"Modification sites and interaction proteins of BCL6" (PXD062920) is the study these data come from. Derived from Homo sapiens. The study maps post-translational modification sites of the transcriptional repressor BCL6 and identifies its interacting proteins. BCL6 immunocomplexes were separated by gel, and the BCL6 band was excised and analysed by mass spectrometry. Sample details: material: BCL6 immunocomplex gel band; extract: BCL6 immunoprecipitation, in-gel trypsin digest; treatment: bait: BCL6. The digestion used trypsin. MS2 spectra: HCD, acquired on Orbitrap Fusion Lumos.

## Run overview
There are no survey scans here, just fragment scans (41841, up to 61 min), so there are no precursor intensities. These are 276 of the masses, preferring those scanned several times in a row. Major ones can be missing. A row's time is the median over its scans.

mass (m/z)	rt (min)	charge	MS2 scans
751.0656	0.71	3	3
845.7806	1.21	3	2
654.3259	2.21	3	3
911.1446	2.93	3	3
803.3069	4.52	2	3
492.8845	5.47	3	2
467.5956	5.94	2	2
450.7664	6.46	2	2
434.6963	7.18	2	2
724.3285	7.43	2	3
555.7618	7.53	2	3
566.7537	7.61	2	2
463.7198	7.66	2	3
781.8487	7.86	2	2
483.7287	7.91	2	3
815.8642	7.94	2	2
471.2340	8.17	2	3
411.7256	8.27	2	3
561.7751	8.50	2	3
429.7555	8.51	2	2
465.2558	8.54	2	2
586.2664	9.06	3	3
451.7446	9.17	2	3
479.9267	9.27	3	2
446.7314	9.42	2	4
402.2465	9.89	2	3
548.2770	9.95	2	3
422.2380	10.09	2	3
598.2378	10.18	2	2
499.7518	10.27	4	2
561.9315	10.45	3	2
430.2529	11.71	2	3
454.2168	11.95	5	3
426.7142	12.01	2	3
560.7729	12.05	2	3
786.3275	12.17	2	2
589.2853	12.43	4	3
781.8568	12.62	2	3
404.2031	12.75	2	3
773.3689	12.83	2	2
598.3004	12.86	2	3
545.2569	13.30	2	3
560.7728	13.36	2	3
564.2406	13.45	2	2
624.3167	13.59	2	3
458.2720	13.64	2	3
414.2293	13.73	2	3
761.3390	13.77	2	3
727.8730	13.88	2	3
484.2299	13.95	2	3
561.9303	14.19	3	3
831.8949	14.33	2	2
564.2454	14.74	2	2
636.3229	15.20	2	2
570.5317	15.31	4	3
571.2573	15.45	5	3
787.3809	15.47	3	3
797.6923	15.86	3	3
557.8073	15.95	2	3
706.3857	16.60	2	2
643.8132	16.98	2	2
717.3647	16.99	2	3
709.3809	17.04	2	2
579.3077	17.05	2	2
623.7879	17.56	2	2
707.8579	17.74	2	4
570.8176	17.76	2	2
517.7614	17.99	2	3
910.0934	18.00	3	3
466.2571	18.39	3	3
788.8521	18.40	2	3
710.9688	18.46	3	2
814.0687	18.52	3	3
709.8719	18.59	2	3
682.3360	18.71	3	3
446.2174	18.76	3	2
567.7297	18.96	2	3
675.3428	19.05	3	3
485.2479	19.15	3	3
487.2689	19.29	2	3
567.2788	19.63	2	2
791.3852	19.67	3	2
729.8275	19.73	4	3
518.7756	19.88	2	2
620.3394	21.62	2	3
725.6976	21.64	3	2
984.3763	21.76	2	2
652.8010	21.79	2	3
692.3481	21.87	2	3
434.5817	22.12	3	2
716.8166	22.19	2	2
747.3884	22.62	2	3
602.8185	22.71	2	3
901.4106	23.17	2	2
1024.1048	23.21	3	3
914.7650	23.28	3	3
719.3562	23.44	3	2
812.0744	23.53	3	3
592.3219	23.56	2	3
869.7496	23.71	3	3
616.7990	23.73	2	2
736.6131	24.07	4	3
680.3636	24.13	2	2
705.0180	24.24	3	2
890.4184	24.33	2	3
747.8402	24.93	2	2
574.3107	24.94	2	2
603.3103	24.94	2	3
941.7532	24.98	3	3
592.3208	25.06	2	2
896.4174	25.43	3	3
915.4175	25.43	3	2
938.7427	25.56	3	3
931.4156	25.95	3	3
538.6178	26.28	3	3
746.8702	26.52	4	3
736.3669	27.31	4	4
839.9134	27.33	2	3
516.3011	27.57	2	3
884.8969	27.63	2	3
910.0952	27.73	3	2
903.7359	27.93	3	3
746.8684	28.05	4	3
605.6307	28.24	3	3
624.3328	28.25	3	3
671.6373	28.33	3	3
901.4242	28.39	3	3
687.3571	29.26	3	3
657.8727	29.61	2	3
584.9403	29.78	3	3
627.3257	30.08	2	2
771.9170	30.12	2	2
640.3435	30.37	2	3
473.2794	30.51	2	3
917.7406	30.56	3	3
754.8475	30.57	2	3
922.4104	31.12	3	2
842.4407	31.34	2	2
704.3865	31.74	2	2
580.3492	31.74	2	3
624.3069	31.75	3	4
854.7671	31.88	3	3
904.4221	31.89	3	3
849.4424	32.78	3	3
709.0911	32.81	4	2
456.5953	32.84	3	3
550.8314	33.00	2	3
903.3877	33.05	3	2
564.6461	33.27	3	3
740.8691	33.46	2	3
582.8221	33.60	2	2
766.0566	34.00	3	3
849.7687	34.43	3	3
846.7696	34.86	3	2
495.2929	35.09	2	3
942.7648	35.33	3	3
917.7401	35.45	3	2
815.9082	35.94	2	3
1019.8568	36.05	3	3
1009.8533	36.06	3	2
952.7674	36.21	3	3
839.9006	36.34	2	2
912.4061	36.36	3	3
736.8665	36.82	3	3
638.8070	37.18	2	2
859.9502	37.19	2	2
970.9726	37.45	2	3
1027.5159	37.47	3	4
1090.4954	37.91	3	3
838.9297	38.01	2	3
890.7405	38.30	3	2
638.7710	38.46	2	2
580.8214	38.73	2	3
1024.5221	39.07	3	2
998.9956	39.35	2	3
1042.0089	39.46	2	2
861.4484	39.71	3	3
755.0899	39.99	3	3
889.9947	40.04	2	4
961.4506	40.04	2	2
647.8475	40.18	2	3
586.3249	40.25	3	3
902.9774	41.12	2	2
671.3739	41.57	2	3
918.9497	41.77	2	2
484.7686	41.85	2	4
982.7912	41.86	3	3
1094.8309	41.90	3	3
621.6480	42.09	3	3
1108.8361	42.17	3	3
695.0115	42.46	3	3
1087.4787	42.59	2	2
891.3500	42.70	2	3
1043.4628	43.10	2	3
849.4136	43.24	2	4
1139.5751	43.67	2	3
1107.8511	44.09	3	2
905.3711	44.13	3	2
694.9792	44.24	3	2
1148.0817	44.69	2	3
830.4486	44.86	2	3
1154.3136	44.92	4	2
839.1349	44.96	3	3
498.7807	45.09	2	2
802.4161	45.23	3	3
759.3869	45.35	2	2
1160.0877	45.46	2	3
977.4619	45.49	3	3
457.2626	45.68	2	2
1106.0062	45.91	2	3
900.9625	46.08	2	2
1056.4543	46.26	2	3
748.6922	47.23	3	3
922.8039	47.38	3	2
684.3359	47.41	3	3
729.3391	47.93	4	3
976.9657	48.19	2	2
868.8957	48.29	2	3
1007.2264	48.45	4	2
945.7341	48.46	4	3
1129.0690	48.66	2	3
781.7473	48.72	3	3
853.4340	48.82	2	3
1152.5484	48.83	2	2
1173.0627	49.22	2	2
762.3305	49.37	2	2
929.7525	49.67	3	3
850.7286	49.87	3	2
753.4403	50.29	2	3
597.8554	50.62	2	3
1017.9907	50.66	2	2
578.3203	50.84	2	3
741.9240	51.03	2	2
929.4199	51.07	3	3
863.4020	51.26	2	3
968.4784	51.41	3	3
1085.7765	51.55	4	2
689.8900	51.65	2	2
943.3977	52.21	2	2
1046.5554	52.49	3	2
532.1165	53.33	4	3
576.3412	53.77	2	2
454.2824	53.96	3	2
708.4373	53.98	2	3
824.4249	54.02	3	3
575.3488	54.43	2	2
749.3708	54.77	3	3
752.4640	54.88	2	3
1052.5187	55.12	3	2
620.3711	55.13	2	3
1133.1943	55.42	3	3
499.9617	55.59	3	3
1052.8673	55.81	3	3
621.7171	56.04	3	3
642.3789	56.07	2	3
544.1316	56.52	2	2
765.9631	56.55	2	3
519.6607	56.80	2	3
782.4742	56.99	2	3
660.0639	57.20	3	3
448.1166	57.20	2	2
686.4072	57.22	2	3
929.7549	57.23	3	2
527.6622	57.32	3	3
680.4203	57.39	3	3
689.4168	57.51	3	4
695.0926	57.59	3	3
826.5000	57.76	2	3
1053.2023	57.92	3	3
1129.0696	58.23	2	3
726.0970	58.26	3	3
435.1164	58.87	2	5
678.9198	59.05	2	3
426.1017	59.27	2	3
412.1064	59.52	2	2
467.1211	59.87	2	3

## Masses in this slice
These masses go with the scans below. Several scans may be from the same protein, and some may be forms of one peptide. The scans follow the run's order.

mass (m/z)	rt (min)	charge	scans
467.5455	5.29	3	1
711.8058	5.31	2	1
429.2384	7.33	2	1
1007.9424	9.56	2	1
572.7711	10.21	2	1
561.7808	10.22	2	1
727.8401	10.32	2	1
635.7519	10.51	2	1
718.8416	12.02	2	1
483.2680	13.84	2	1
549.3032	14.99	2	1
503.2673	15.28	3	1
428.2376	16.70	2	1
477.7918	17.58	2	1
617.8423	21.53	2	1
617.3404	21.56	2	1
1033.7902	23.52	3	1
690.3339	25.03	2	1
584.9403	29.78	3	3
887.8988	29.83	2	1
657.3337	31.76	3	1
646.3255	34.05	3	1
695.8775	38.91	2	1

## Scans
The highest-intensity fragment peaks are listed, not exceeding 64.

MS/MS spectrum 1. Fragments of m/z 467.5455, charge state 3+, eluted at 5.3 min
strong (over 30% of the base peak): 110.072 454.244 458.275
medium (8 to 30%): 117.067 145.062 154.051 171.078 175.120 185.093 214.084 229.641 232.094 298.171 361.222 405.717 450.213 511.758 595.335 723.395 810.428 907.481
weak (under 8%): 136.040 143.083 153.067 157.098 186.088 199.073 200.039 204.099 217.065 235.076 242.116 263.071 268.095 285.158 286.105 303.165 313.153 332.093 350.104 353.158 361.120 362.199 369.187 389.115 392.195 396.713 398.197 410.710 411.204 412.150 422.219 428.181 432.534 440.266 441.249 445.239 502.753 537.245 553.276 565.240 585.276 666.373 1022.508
Putative IDs: {"SGSM(ox)DPSGAHPSVR": 0.99}
Labelled peaks: 458.28 [y4], 454.24 [y9 2+], 110.07 [imm(H)], 810.43 [y8], 145.06 [b2], 595.34 [y5], 723.40 [y7], 405.72 [y8 2+], 511.76 [y10 2+], 907.48 [y9], 117.07 [a2], 229.64 [y4 2+], 175.12 [y1], 298.17 [y5 2+], 450.21 [internal-PSGAH], 232.09 [b3], 185.09 [internal-PS], 214.08 [b3-H2O], 361.22 [y3], 235.08 [internal-SM(ox)], 263.07 [internal-M(ox)D], 362.20 [y7 2+], 350.10 [internal-SM(ox)D], 441.25 [y4-NH3], 313.15 [internal-PSGA], 217.07 [internal-SM(ox)-H2O], 666.37 [y6], 445.24 [y9-H2O 2+], 157.10 [internal-PS-CO], 361.12 [b4-H2O], 502.75 [y10-H2O 2+], 585.28 [y11 2+], 242.12 [internal-PSG], 1022.51 [y10], 396.71 [y8-H2O 2+], 332.09 [internal-SM(ox)D-H2O], 553.28 [y11-CH4SO 2+], 353.16 [internal-SGAH], 440.27 [y4-H2O], 204.10 [a3]

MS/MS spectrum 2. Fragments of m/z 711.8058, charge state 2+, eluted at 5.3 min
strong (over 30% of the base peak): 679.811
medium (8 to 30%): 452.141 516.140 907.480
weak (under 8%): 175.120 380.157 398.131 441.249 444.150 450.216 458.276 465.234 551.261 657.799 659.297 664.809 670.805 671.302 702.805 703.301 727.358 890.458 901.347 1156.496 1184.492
Putative IDs: {"SGSM(ox)DPSGAHPSVR + a sodium ion in place of a proton (+21.982 Da) (site open)": 0.40}
Labelled peaks: 679.81 [precursor-CH4SO 2+], 907.48 [y9], 452.14 [b5-CH4SO], 516.14 [b5], 175.12 [y1], 703.30 [precursor-NH3 2+], 901.35 [b10-CH4SO], 702.81 [precursor-H2O 2+], 458.28 [y4], 441.25 [y4-NH3], 1184.49 [b13-CH4SO], 890.46 [y9-NH3], 659.30 [y13-H2O 2+]

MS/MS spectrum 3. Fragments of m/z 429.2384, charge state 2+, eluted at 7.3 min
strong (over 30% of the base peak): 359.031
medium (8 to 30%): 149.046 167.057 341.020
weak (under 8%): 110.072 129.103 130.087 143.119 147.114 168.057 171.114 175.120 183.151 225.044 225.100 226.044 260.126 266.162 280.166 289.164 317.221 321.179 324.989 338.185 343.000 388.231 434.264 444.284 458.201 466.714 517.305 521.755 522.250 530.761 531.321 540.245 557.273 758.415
Putative IDs: {"VANEPSLK": 0.90}
Labelled peaks: 129.10 [y1-H2O], 147.11 [y1], 130.09 [y1-NH3], 143.12 [a2], 444.28 [y4], 171.11 [b2], 758.42 [y7]

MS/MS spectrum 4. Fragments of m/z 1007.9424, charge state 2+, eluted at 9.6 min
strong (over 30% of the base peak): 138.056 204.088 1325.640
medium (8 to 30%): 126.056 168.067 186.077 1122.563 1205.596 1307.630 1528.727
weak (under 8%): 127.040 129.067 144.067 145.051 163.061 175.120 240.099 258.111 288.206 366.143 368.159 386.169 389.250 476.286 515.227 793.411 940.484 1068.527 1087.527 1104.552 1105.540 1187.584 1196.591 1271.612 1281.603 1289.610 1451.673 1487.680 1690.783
Putative IDs: {"EQQFN(HexNAc2Hex3)STIR": 0.90}
Labelled peaks: 1325.64 [Y1], 138.06 [oxonium HexNAc fragment], 204.09 [oxonium HexNAc], 168.07 [oxonium HexNAc-2H2O], 186.08 [oxonium HexNAc-H2O], 1122.56 [Y0], 1528.73 [Y2], 144.07 [oxonium HexNAc fragment], 175.12 [y1], 240.10 [b2-H2O], 368.16 [b3-H2O], 366.14 [oxonium HexHexNAc], 476.29 [y4], 389.25 [y3], 386.17 [b3], 288.21 [y2], 258.11 [b2], 1690.78 [Y3], 515.23 [b4-H2O]

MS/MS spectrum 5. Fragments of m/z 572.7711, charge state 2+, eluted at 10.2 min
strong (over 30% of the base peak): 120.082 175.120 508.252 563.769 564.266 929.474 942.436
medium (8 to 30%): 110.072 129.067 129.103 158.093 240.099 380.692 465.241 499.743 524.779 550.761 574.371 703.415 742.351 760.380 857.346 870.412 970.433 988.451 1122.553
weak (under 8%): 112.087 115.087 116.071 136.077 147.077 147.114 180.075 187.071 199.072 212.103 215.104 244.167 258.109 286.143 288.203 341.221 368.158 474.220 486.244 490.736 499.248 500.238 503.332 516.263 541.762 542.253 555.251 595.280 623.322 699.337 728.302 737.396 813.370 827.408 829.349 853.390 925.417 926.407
Putative IDs: unidentified

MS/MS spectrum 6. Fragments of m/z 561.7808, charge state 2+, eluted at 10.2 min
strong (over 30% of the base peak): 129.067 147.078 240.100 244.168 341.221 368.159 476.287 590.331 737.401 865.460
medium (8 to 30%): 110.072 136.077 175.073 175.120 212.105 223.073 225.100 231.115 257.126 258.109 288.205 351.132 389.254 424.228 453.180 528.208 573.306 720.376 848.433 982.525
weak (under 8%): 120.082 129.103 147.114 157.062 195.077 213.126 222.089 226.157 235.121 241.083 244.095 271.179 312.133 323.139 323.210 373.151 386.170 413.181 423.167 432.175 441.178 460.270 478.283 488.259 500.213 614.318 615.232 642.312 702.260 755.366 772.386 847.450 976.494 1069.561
Putative IDs: {"EQQFNSTIR": 0.99}
Labelled peaks: 240.10 [b2-H2O], 590.33 [y5], 737.40 [y6], 865.46 [y7], 476.29 [y4], 368.16 [b3-H2O], 175.12 [y1], 573.31 [y5-NH3], 848.43 [y7-NH3], 389.25 [y3], 424.23 [y7-H2O 2+], 288.21 [y2], 258.11 [b2], 257.13 [internal-QQ], 720.38 [y6-NH3], 120.08 [imm(F)], 488.26 [y8-H2O 2+], 241.08 [b2-NH3], 386.17 [b3], 847.45 [y7-H2O], 271.18 [y2-NH3], 976.49 [y8-NH3]
Probably co-isolated: SSSESHSPLYMHPPK (3+), giving 147.11 [y1], 175.07 [b2], 244.17 [y2], 341.22 [y3], 478.28 [y4], 772.39 [y6], 982.53 [y8], 1069.56 [y9]

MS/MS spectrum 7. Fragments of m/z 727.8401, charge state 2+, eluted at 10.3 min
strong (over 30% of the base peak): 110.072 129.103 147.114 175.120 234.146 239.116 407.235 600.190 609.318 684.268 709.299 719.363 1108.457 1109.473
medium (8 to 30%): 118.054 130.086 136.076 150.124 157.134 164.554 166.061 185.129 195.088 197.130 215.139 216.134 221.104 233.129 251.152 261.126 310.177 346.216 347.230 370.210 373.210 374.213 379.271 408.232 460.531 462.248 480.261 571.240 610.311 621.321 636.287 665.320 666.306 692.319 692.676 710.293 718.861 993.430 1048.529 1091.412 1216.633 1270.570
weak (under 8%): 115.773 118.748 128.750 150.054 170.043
Putative IDs: {"AINGPTSASGDDISK + a sodium ion in place of a proton (+21.982 Da) (site open)": 0.40}
Labelled peaks: 1108.46 [b12], 129.10 [y1-H2O], 234.15 [y2], 147.11 [y1], 130.09 [y1-NH3], 157.13 [a2], 1270.57 [y13], 185.13 [b2], 993.43 [b11], 216.13 [y2-H2O], 692.32 [y14 2+], 347.23 [y3]

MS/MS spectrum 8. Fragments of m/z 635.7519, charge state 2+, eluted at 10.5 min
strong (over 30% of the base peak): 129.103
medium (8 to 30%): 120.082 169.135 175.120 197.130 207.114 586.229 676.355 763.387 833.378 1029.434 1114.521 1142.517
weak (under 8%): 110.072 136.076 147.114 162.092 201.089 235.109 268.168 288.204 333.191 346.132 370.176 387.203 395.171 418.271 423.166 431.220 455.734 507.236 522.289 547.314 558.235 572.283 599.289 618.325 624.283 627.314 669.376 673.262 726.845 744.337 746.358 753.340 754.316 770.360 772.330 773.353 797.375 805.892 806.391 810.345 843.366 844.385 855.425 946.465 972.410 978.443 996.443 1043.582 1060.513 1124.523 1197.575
Putative IDs: no confident match

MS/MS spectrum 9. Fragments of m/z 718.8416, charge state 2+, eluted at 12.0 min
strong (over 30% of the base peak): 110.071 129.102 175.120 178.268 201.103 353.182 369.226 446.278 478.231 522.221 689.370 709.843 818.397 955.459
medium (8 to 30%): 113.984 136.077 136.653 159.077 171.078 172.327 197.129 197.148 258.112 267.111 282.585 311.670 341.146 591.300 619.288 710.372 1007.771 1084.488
Putative IDs: {"(pyro)-QIQEHEQDSALR": 0.99}
Labelled peaks: 175.12 [y1], 818.40 [y7], 446.28 [y4], 478.23 [y8 2+], 955.46 [y8], 110.07 [imm(H)], 709.84 [precursor-H2O 2+], 353.18 [b3], 689.37 [y6], 1084.49 [y9], 267.11 [internal-EH], 197.13 [a2], 619.29 [b5], 159.08 [internal-SA]

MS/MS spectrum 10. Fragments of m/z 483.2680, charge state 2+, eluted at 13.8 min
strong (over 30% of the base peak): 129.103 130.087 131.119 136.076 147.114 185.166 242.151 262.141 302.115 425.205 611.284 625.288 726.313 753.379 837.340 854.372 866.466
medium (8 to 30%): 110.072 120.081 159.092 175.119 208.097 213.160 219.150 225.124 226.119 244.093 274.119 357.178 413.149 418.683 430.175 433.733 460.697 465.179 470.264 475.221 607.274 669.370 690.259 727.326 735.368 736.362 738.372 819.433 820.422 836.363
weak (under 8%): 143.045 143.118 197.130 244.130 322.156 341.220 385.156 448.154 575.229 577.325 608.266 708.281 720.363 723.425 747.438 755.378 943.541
Putative IDs: {"VIQEIVDK with a sodium ion in place of a proton (+21.982 Da); the site is not settled": 0.90}
Labelled peaks: 753.38 [y6], 185.17 [a2], 129.10 [y1-H2O], 147.11 [y1], 866.47 [y7], 130.09 [y1-NH3], 819.43 [b7], 736.36 [y6-NH3], 213.16 [b2], 735.37 [y6-H2O], 433.73 [y7 2+], 470.26 [b4], 341.22 [b3]

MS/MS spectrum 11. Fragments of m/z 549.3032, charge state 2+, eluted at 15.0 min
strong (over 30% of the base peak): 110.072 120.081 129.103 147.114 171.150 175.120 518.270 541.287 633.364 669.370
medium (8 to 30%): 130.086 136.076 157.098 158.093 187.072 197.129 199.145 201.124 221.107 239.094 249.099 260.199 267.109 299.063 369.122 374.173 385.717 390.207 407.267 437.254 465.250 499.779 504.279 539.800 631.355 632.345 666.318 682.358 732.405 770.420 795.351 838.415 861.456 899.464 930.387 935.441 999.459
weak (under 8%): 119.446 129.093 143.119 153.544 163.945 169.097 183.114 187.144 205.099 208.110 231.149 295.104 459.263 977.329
Putative IDs: {"VVEHPEFLK": 0.99}
Labelled peaks: 129.10 [y1-H2O], 633.36 [y5], 171.15 [a2], 120.08 [imm(F)], 110.07 [imm(H)], 147.11 [y1], 899.46 [y7], 374.17 [internal-PEF], 199.15 [b2], 838.42 [b7], 130.09 [y1-NH3], 260.20 [y2], 499.78 [y8 2+], 385.72 [y6 2+], 437.25 [a4], 770.42 [y6], 465.25 [b4], 407.27 [y3], 390.21 [internal-EFL]

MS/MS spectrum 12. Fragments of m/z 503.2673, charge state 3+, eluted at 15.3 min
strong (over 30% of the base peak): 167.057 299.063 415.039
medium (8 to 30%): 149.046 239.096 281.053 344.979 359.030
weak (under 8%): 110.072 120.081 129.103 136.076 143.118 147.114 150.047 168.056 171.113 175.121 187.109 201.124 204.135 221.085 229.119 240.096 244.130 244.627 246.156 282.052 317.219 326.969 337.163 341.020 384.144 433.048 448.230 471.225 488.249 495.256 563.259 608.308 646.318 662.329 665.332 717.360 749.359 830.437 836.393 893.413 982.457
Putative IDs: {"VEAQHILASAPTDR": 0.90}
Labelled peaks: 175.12 [y1], 488.25 [y4], 830.44 [y8], 201.12 [a2], 110.07 [imm(H)], 717.36 [y7], 646.32 [y6], 244.63 [y4 2+], 229.12 [b2], 471.23 [y4-NH3]

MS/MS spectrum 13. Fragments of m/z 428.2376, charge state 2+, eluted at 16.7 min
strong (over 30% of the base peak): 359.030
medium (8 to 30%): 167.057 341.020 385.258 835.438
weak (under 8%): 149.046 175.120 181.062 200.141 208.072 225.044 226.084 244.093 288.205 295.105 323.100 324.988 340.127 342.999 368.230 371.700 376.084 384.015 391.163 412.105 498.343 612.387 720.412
Putative IDs: {"ENVQPLR": 0.95}
Labelled peaks: 385.26 [y3], 175.12 [y1], 612.39 [y5], 288.21 [y2], 226.08 [b2-H2O], 368.23 [y3-NH3], 244.09 [b2]

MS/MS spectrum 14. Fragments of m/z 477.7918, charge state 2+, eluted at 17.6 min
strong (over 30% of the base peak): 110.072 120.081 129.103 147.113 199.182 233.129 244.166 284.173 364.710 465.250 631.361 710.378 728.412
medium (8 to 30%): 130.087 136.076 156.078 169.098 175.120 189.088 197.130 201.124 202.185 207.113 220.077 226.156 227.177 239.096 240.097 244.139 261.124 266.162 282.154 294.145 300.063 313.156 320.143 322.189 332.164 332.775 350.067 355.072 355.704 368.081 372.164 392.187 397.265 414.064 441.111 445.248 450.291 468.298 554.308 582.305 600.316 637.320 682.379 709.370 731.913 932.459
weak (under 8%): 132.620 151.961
Putative IDs: {"LLPYALHK": 0.98}
Labelled peaks: 199.18 [a2], 728.41 [y6], 364.71 [y6 2+], 129.10 [y1-H2O], 284.17 [y2], 110.07 [imm(H)], 147.11 [y1], 631.36 [y5], 468.30 [y4], 136.08 [imm(Y)], 227.18 [b2], 332.16 [internal-PYA], 130.09 [y1-NH3], 582.31 [internal-PYALH], 266.16 [y2-H2O], 322.19 [internal-ALH], 445.25 [internal-LPYA]

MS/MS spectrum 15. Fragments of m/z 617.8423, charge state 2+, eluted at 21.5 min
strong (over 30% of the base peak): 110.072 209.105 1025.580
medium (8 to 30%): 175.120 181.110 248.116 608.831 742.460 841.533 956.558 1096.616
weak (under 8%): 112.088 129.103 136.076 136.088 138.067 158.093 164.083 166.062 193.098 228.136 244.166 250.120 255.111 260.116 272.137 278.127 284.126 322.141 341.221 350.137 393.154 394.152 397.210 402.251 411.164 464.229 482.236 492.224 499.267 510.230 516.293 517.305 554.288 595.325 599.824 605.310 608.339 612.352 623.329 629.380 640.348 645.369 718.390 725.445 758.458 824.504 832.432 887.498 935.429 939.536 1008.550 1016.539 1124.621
Putative IDs: {"M(ox)TSRLRALGGR selected as M+1": 0.30}
Labelled peaks: 175.12 [y1], 608.83 [precursor-NH3 2+], 742.46 [y7], 629.38 [y6], 272.14 [y3-NH3], 608.34 [precursor-H2O 2+], 492.22 [b4], 605.31 [b5], 725.45 [y7-NH3], 402.25 [y4], 112.09 [imm(R-NH3)], 158.09 [y1-NH3], 464.23 [a4], 832.43 [b7], 612.35 [y6-NH3]

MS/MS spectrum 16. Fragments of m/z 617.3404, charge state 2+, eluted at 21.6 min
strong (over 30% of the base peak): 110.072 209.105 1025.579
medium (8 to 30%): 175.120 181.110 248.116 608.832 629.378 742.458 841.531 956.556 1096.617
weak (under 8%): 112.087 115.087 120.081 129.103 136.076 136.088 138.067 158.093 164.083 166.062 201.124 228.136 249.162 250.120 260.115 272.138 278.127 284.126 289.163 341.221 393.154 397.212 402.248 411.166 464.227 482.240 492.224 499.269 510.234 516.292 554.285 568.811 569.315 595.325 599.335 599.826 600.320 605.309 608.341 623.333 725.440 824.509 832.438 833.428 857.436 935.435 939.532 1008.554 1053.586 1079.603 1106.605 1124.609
Putative IDs: {"M(ox)TSRLRALGGR": 0.90}
Labelled peaks: 608.83 [precursor-NH3 2+], 175.12 [y1], 742.46 [y7], 629.38 [y6], 608.34 [precursor-H2O 2+], 605.31 [b5], 272.14 [y3-NH3], 725.44 [y7-NH3], 492.22 [b4], 112.09 [imm(R-NH3)], 158.09 [y1-NH3], 464.23 [a4], 832.44 [b7], 289.16 [y3], 402.25 [y4]

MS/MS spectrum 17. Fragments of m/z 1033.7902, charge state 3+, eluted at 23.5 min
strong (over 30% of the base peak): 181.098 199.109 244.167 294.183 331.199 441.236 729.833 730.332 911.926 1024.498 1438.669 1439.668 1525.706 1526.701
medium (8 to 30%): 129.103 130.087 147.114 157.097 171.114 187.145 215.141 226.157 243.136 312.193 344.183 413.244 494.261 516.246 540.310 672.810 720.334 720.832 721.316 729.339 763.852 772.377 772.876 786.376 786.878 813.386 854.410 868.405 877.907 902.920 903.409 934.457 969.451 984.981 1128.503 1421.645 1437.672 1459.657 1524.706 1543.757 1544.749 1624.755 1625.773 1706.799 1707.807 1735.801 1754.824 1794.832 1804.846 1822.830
Putative IDs: unidentified

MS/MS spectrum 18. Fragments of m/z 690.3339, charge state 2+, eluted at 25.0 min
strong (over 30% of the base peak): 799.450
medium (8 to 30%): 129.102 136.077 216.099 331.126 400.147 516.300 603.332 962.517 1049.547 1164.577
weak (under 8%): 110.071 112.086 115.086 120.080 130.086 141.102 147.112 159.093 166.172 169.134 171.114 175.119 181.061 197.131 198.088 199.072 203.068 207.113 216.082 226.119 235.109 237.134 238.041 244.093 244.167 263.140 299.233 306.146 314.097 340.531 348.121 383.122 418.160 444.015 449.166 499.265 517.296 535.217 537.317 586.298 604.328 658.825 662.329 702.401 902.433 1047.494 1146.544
Putative IDs: {"SQDSYPVSPRPF": 0.99}
Labelled peaks: 799.45 [y7], 216.10 [b2], 1164.58 [y10], 1049.55 [y9], 603.33 [y5], 136.08 [imm(Y)], 400.15 [b4-H2O], 331.13 [b3], 516.30 [y4], 962.52 [y8], 418.16 [b4], 314.10 [b3-NH3], 537.32 [internal-PVSPR], 199.07 [b2-NH3], 702.40 [y6], 169.13 [internal-PV-CO], 499.27 [y4-NH3], 197.13 [internal-PV], 586.30 [y5-NH3], 244.09 [internal-QD], 203.07 [internal-DS], 263.14 [y2], 112.09 [imm(R-NH3)], 198.09 [b2-H2O], 120.08 [imm(F)]

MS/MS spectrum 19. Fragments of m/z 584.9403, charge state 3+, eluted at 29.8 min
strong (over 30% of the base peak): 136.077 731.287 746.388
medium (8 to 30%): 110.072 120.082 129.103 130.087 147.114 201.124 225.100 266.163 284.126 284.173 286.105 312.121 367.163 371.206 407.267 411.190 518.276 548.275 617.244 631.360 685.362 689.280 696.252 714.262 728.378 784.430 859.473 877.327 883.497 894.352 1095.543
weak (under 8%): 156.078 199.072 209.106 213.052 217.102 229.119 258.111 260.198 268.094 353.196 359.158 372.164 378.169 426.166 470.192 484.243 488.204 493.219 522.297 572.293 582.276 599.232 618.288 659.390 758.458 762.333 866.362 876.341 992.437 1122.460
Putative IDs: {"KDDEENYLDLFSHK": 0.99}
Labelled peaks: 136.08 [imm(Y)], 746.39 [y6], 731.29 [b6], 714.26 [b6-NH3], 518.28 [y4], 894.35 [b7], 371.21 [y3], 284.17 [y2], 631.36 [y5], 129.10 [y1-H2O], 147.11 [y1], 859.47 [y7], 110.07 [imm(H)], 617.24 [b5], 120.08 [imm(F)], 225.10 [internal-SH], 877.33 [b7-NH3], 266.16 [y2-H2O], 130.09 [y1-NH3], 728.38 [y6-H2O], 201.12 [internal-LD-CO], 488.20 [b4], 229.12 [internal-LD], 1122.46 [b9], 359.16 [b3], 599.23 [b5-H2O], 866.36 [a7], 353.20 [y3-H2O], 470.19 [b4-H2O], 876.34 [b7-H2O]

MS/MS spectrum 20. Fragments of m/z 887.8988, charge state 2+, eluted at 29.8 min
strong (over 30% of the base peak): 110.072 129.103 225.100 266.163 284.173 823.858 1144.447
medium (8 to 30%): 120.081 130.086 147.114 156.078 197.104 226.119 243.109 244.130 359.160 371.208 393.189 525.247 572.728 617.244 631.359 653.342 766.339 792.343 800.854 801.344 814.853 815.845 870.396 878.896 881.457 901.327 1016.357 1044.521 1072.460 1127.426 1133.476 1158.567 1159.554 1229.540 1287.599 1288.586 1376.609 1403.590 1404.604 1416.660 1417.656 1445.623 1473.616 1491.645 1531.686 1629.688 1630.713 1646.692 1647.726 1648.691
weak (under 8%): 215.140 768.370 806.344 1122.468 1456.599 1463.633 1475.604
Against scan 19, this peptide measures about 21.98 Da heavier. Recurring here: scan 19's b3, b5, y1, y2, y3 and y5. Shifted by that mass: that scan's b9 to 1144.45, y6 to 768.37, y7 to 881.46.
Putative IDs: {"KDDEENYLDLFSHK plus a sodium ion in place of a proton (+21.982 Da), site not determined": 0.90}
Labelled peaks: 110.07 [imm(H)], 1144.45 [b9], 129.10 [y1-H2O], 284.17 [y2], 823.86 [y13 2+], 266.16 [y2-H2O], 225.10 [internal-SH], 878.90 [precursor-H2O 2+], 1376.61 [a11], 371.21 [y3], 1491.65 [b12], 147.11 [y1], 1473.62 [b12-H2O], 1158.57 [y9], 631.36 [y5], 359.16 [b3], 1646.69 [y13], 814.85 [b13 2+], 1287.60 [y10], 1531.69 [y12], 766.34 [y12 2+], 1044.52 [y8], 1404.60 [b11], 1127.43 [b9-NH3], 226.12 [b2-H2O], 1417.66 [y11 iso1], 130.09 [y1-NH3], 244.13 [b2], 120.08 [imm(F)], 572.73 [b9 2+], 1629.69 [y13-NH3], 1416.66 [y11], 197.10 [internal-SH-CO], 617.24 [b5], 881.46 [y7], 1463.63 [a12], 768.37 [y6], 806.34 [b13-NH3 2+]

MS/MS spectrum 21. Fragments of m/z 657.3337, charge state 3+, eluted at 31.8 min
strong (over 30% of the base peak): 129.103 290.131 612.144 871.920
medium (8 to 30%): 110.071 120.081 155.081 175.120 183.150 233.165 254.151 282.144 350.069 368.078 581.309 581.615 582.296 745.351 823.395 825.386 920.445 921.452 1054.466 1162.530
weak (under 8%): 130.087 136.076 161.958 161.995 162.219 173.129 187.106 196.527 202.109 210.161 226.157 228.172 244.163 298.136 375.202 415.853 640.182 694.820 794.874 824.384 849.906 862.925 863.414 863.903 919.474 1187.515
Putative IDs: {"KVPGVTAIELDEDTGTFR with a sodium ion in place of a proton (+21.982 Da); the site is not settled": 0.90}
Labelled peaks: 871.92 [y16 2+], 823.40 [y15 2+], 581.31 [y5], 175.12 [y1], 921.45 [y17 2+], 254.15 [internal-VPG], 825.39 [y7], 745.35 [y13 2+], 120.08 [imm(F)], 581.62 [y16 3+], 862.93 [y16-H2O 2+], 794.87 [y14 2+], 210.16 [b2-H2O], 694.82 [y12 2+], 228.17 [b2], 863.41 [y16-NH3 2+]

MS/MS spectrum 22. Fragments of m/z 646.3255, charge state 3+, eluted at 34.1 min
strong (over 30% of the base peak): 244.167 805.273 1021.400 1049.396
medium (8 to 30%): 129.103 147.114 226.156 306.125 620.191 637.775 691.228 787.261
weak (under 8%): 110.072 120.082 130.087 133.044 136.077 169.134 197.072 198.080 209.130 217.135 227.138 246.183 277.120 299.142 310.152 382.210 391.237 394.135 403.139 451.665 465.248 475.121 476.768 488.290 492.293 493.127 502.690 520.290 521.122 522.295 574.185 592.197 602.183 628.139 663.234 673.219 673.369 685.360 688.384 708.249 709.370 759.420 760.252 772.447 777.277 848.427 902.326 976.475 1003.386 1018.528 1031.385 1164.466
Putative IDs: {"ATHPIPAAC(cam)GIYYFEVK": 0.90}
Labelled peaks: 147.11 [y1], 129.10 [y1-H2O], 848.43 [y6], 520.29 [b5], 136.08 [imm(Y)], 120.08 [imm(F)], 130.09 [y1-NH3], 685.36 [y5], 522.30 [y4], 688.38 [b7], 976.48 [b10], 133.04 [imm(C(cam))], 310.15 [b3], 759.42 [b8], 246.18 [y2], 1018.53 [y8], 110.07 [imm(H)], 492.29 [a5]

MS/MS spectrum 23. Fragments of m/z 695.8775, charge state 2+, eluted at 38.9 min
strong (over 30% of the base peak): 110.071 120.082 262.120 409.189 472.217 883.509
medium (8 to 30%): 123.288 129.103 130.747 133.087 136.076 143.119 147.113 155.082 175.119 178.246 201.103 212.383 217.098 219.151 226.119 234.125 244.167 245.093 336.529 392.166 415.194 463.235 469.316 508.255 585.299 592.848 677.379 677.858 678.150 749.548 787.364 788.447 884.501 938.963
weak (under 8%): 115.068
Putative IDs: {"FNFVGKILGPQGN": 0.99}
Labelled peaks: 262.12 [b2], 120.08 [imm(F)], 409.19 [b3], 472.22 [y5], 883.51 [y9], 226.12 [internal-PQ], 245.09 [b2-NH3], 415.19 [y4], 508.26 [b4], 234.13 [a2], 392.17 [b3-NH3], 585.30 [y6], 788.45 [b7-H2O], 155.08 [internal-GP]

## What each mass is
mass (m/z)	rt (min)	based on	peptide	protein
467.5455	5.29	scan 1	SGSM(ox)DPSGAHPSVR	KHDRBS1
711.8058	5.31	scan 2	SGSM(ox)DPSGAHPSVR plus a sodium ion in place of a proton (+21.982 Da), site not determined (only a guess)	KHDRBS1, if the peptide is right
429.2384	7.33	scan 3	VANEPSLK	MAP7
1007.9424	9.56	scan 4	EQQFN(HexNAc2Hex3)STIR	-
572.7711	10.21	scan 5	unassigned	-
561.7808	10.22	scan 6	EQQFNSTIR	-
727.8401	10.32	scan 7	AINGPTSASGDDISK plus a sodium ion in place of a proton (+21.982 Da), site not determined (only a guess)	FXR1, if the peptide is right
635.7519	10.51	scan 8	unassigned	-
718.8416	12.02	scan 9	(pyro)-QIQEHEQDSALR	TAOK2 (or a close relative)
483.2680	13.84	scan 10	VIQEIVDK + a sodium ion in place of a proton (+21.982 Da) (site open)	FXR1 (or a close relative)
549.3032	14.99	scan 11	VVEHPEFLK	GSN
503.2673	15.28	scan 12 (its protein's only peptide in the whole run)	VEAQHILASAPTDR	PYCR3 (rests on one peptide)
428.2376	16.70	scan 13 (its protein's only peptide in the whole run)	ENVQPLR	BUB1B (rests on one peptide)
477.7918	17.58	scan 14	LLPYALHK	MKLN1
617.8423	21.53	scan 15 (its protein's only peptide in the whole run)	M(ox)TSRLRALGGR selected as M+1 (only a guess)	PTPN3, if the peptide is right (rests on one peptide)
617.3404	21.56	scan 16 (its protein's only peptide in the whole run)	M(ox)TSRLRALGGR	PTPN3 (rests on one peptide)
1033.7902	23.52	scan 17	unassigned	-
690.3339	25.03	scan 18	SQDSYPVSPRPF	RANBP9
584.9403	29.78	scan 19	KDDEENYLDLFSHK	KHDRBS1
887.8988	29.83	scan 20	KDDEENYLDLFSHK plus a sodium ion in place of a proton (+21.982 Da), site not determined	KHDRBS1
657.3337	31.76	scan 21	KVPGVTAIELDEDTGTFR and a sodium ion in place of a proton (+21.982 Da), position not fixed by the fragments	FXR1
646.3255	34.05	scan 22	ATHPIPAAC(cam)GIYYFEVK	RANBP9 (or a close relative)
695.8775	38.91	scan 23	FNFVGKILGPQGN	KHDRBS1

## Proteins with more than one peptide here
- Scans 1, 19, 20 and 23: 3 peptides of KH domain-containing, RNA-binding, signal transduction-associated protein 1 (KHDRBS1, Q07666). These scans cover residues 18-31, 139-152 and 170-182 of its 443 residues. Scan 2 may belong here too.
- Scans 10 and 21: 2 peptides of RNA-binding protein FXR1 (FXR1, P51114). These scans cover residues 246-263 and 303-310 of its 621 residues. 1 of the peptides could also come from a close relative. Scan 7 may belong here too.
- Scans 18 and 22: 2 peptides of Ran-binding protein 9 (RANBP9, Q96S59). These scans cover residues 204-220 and 470-481 of its 729 residues. 1 of the peptides could also come from a close relative.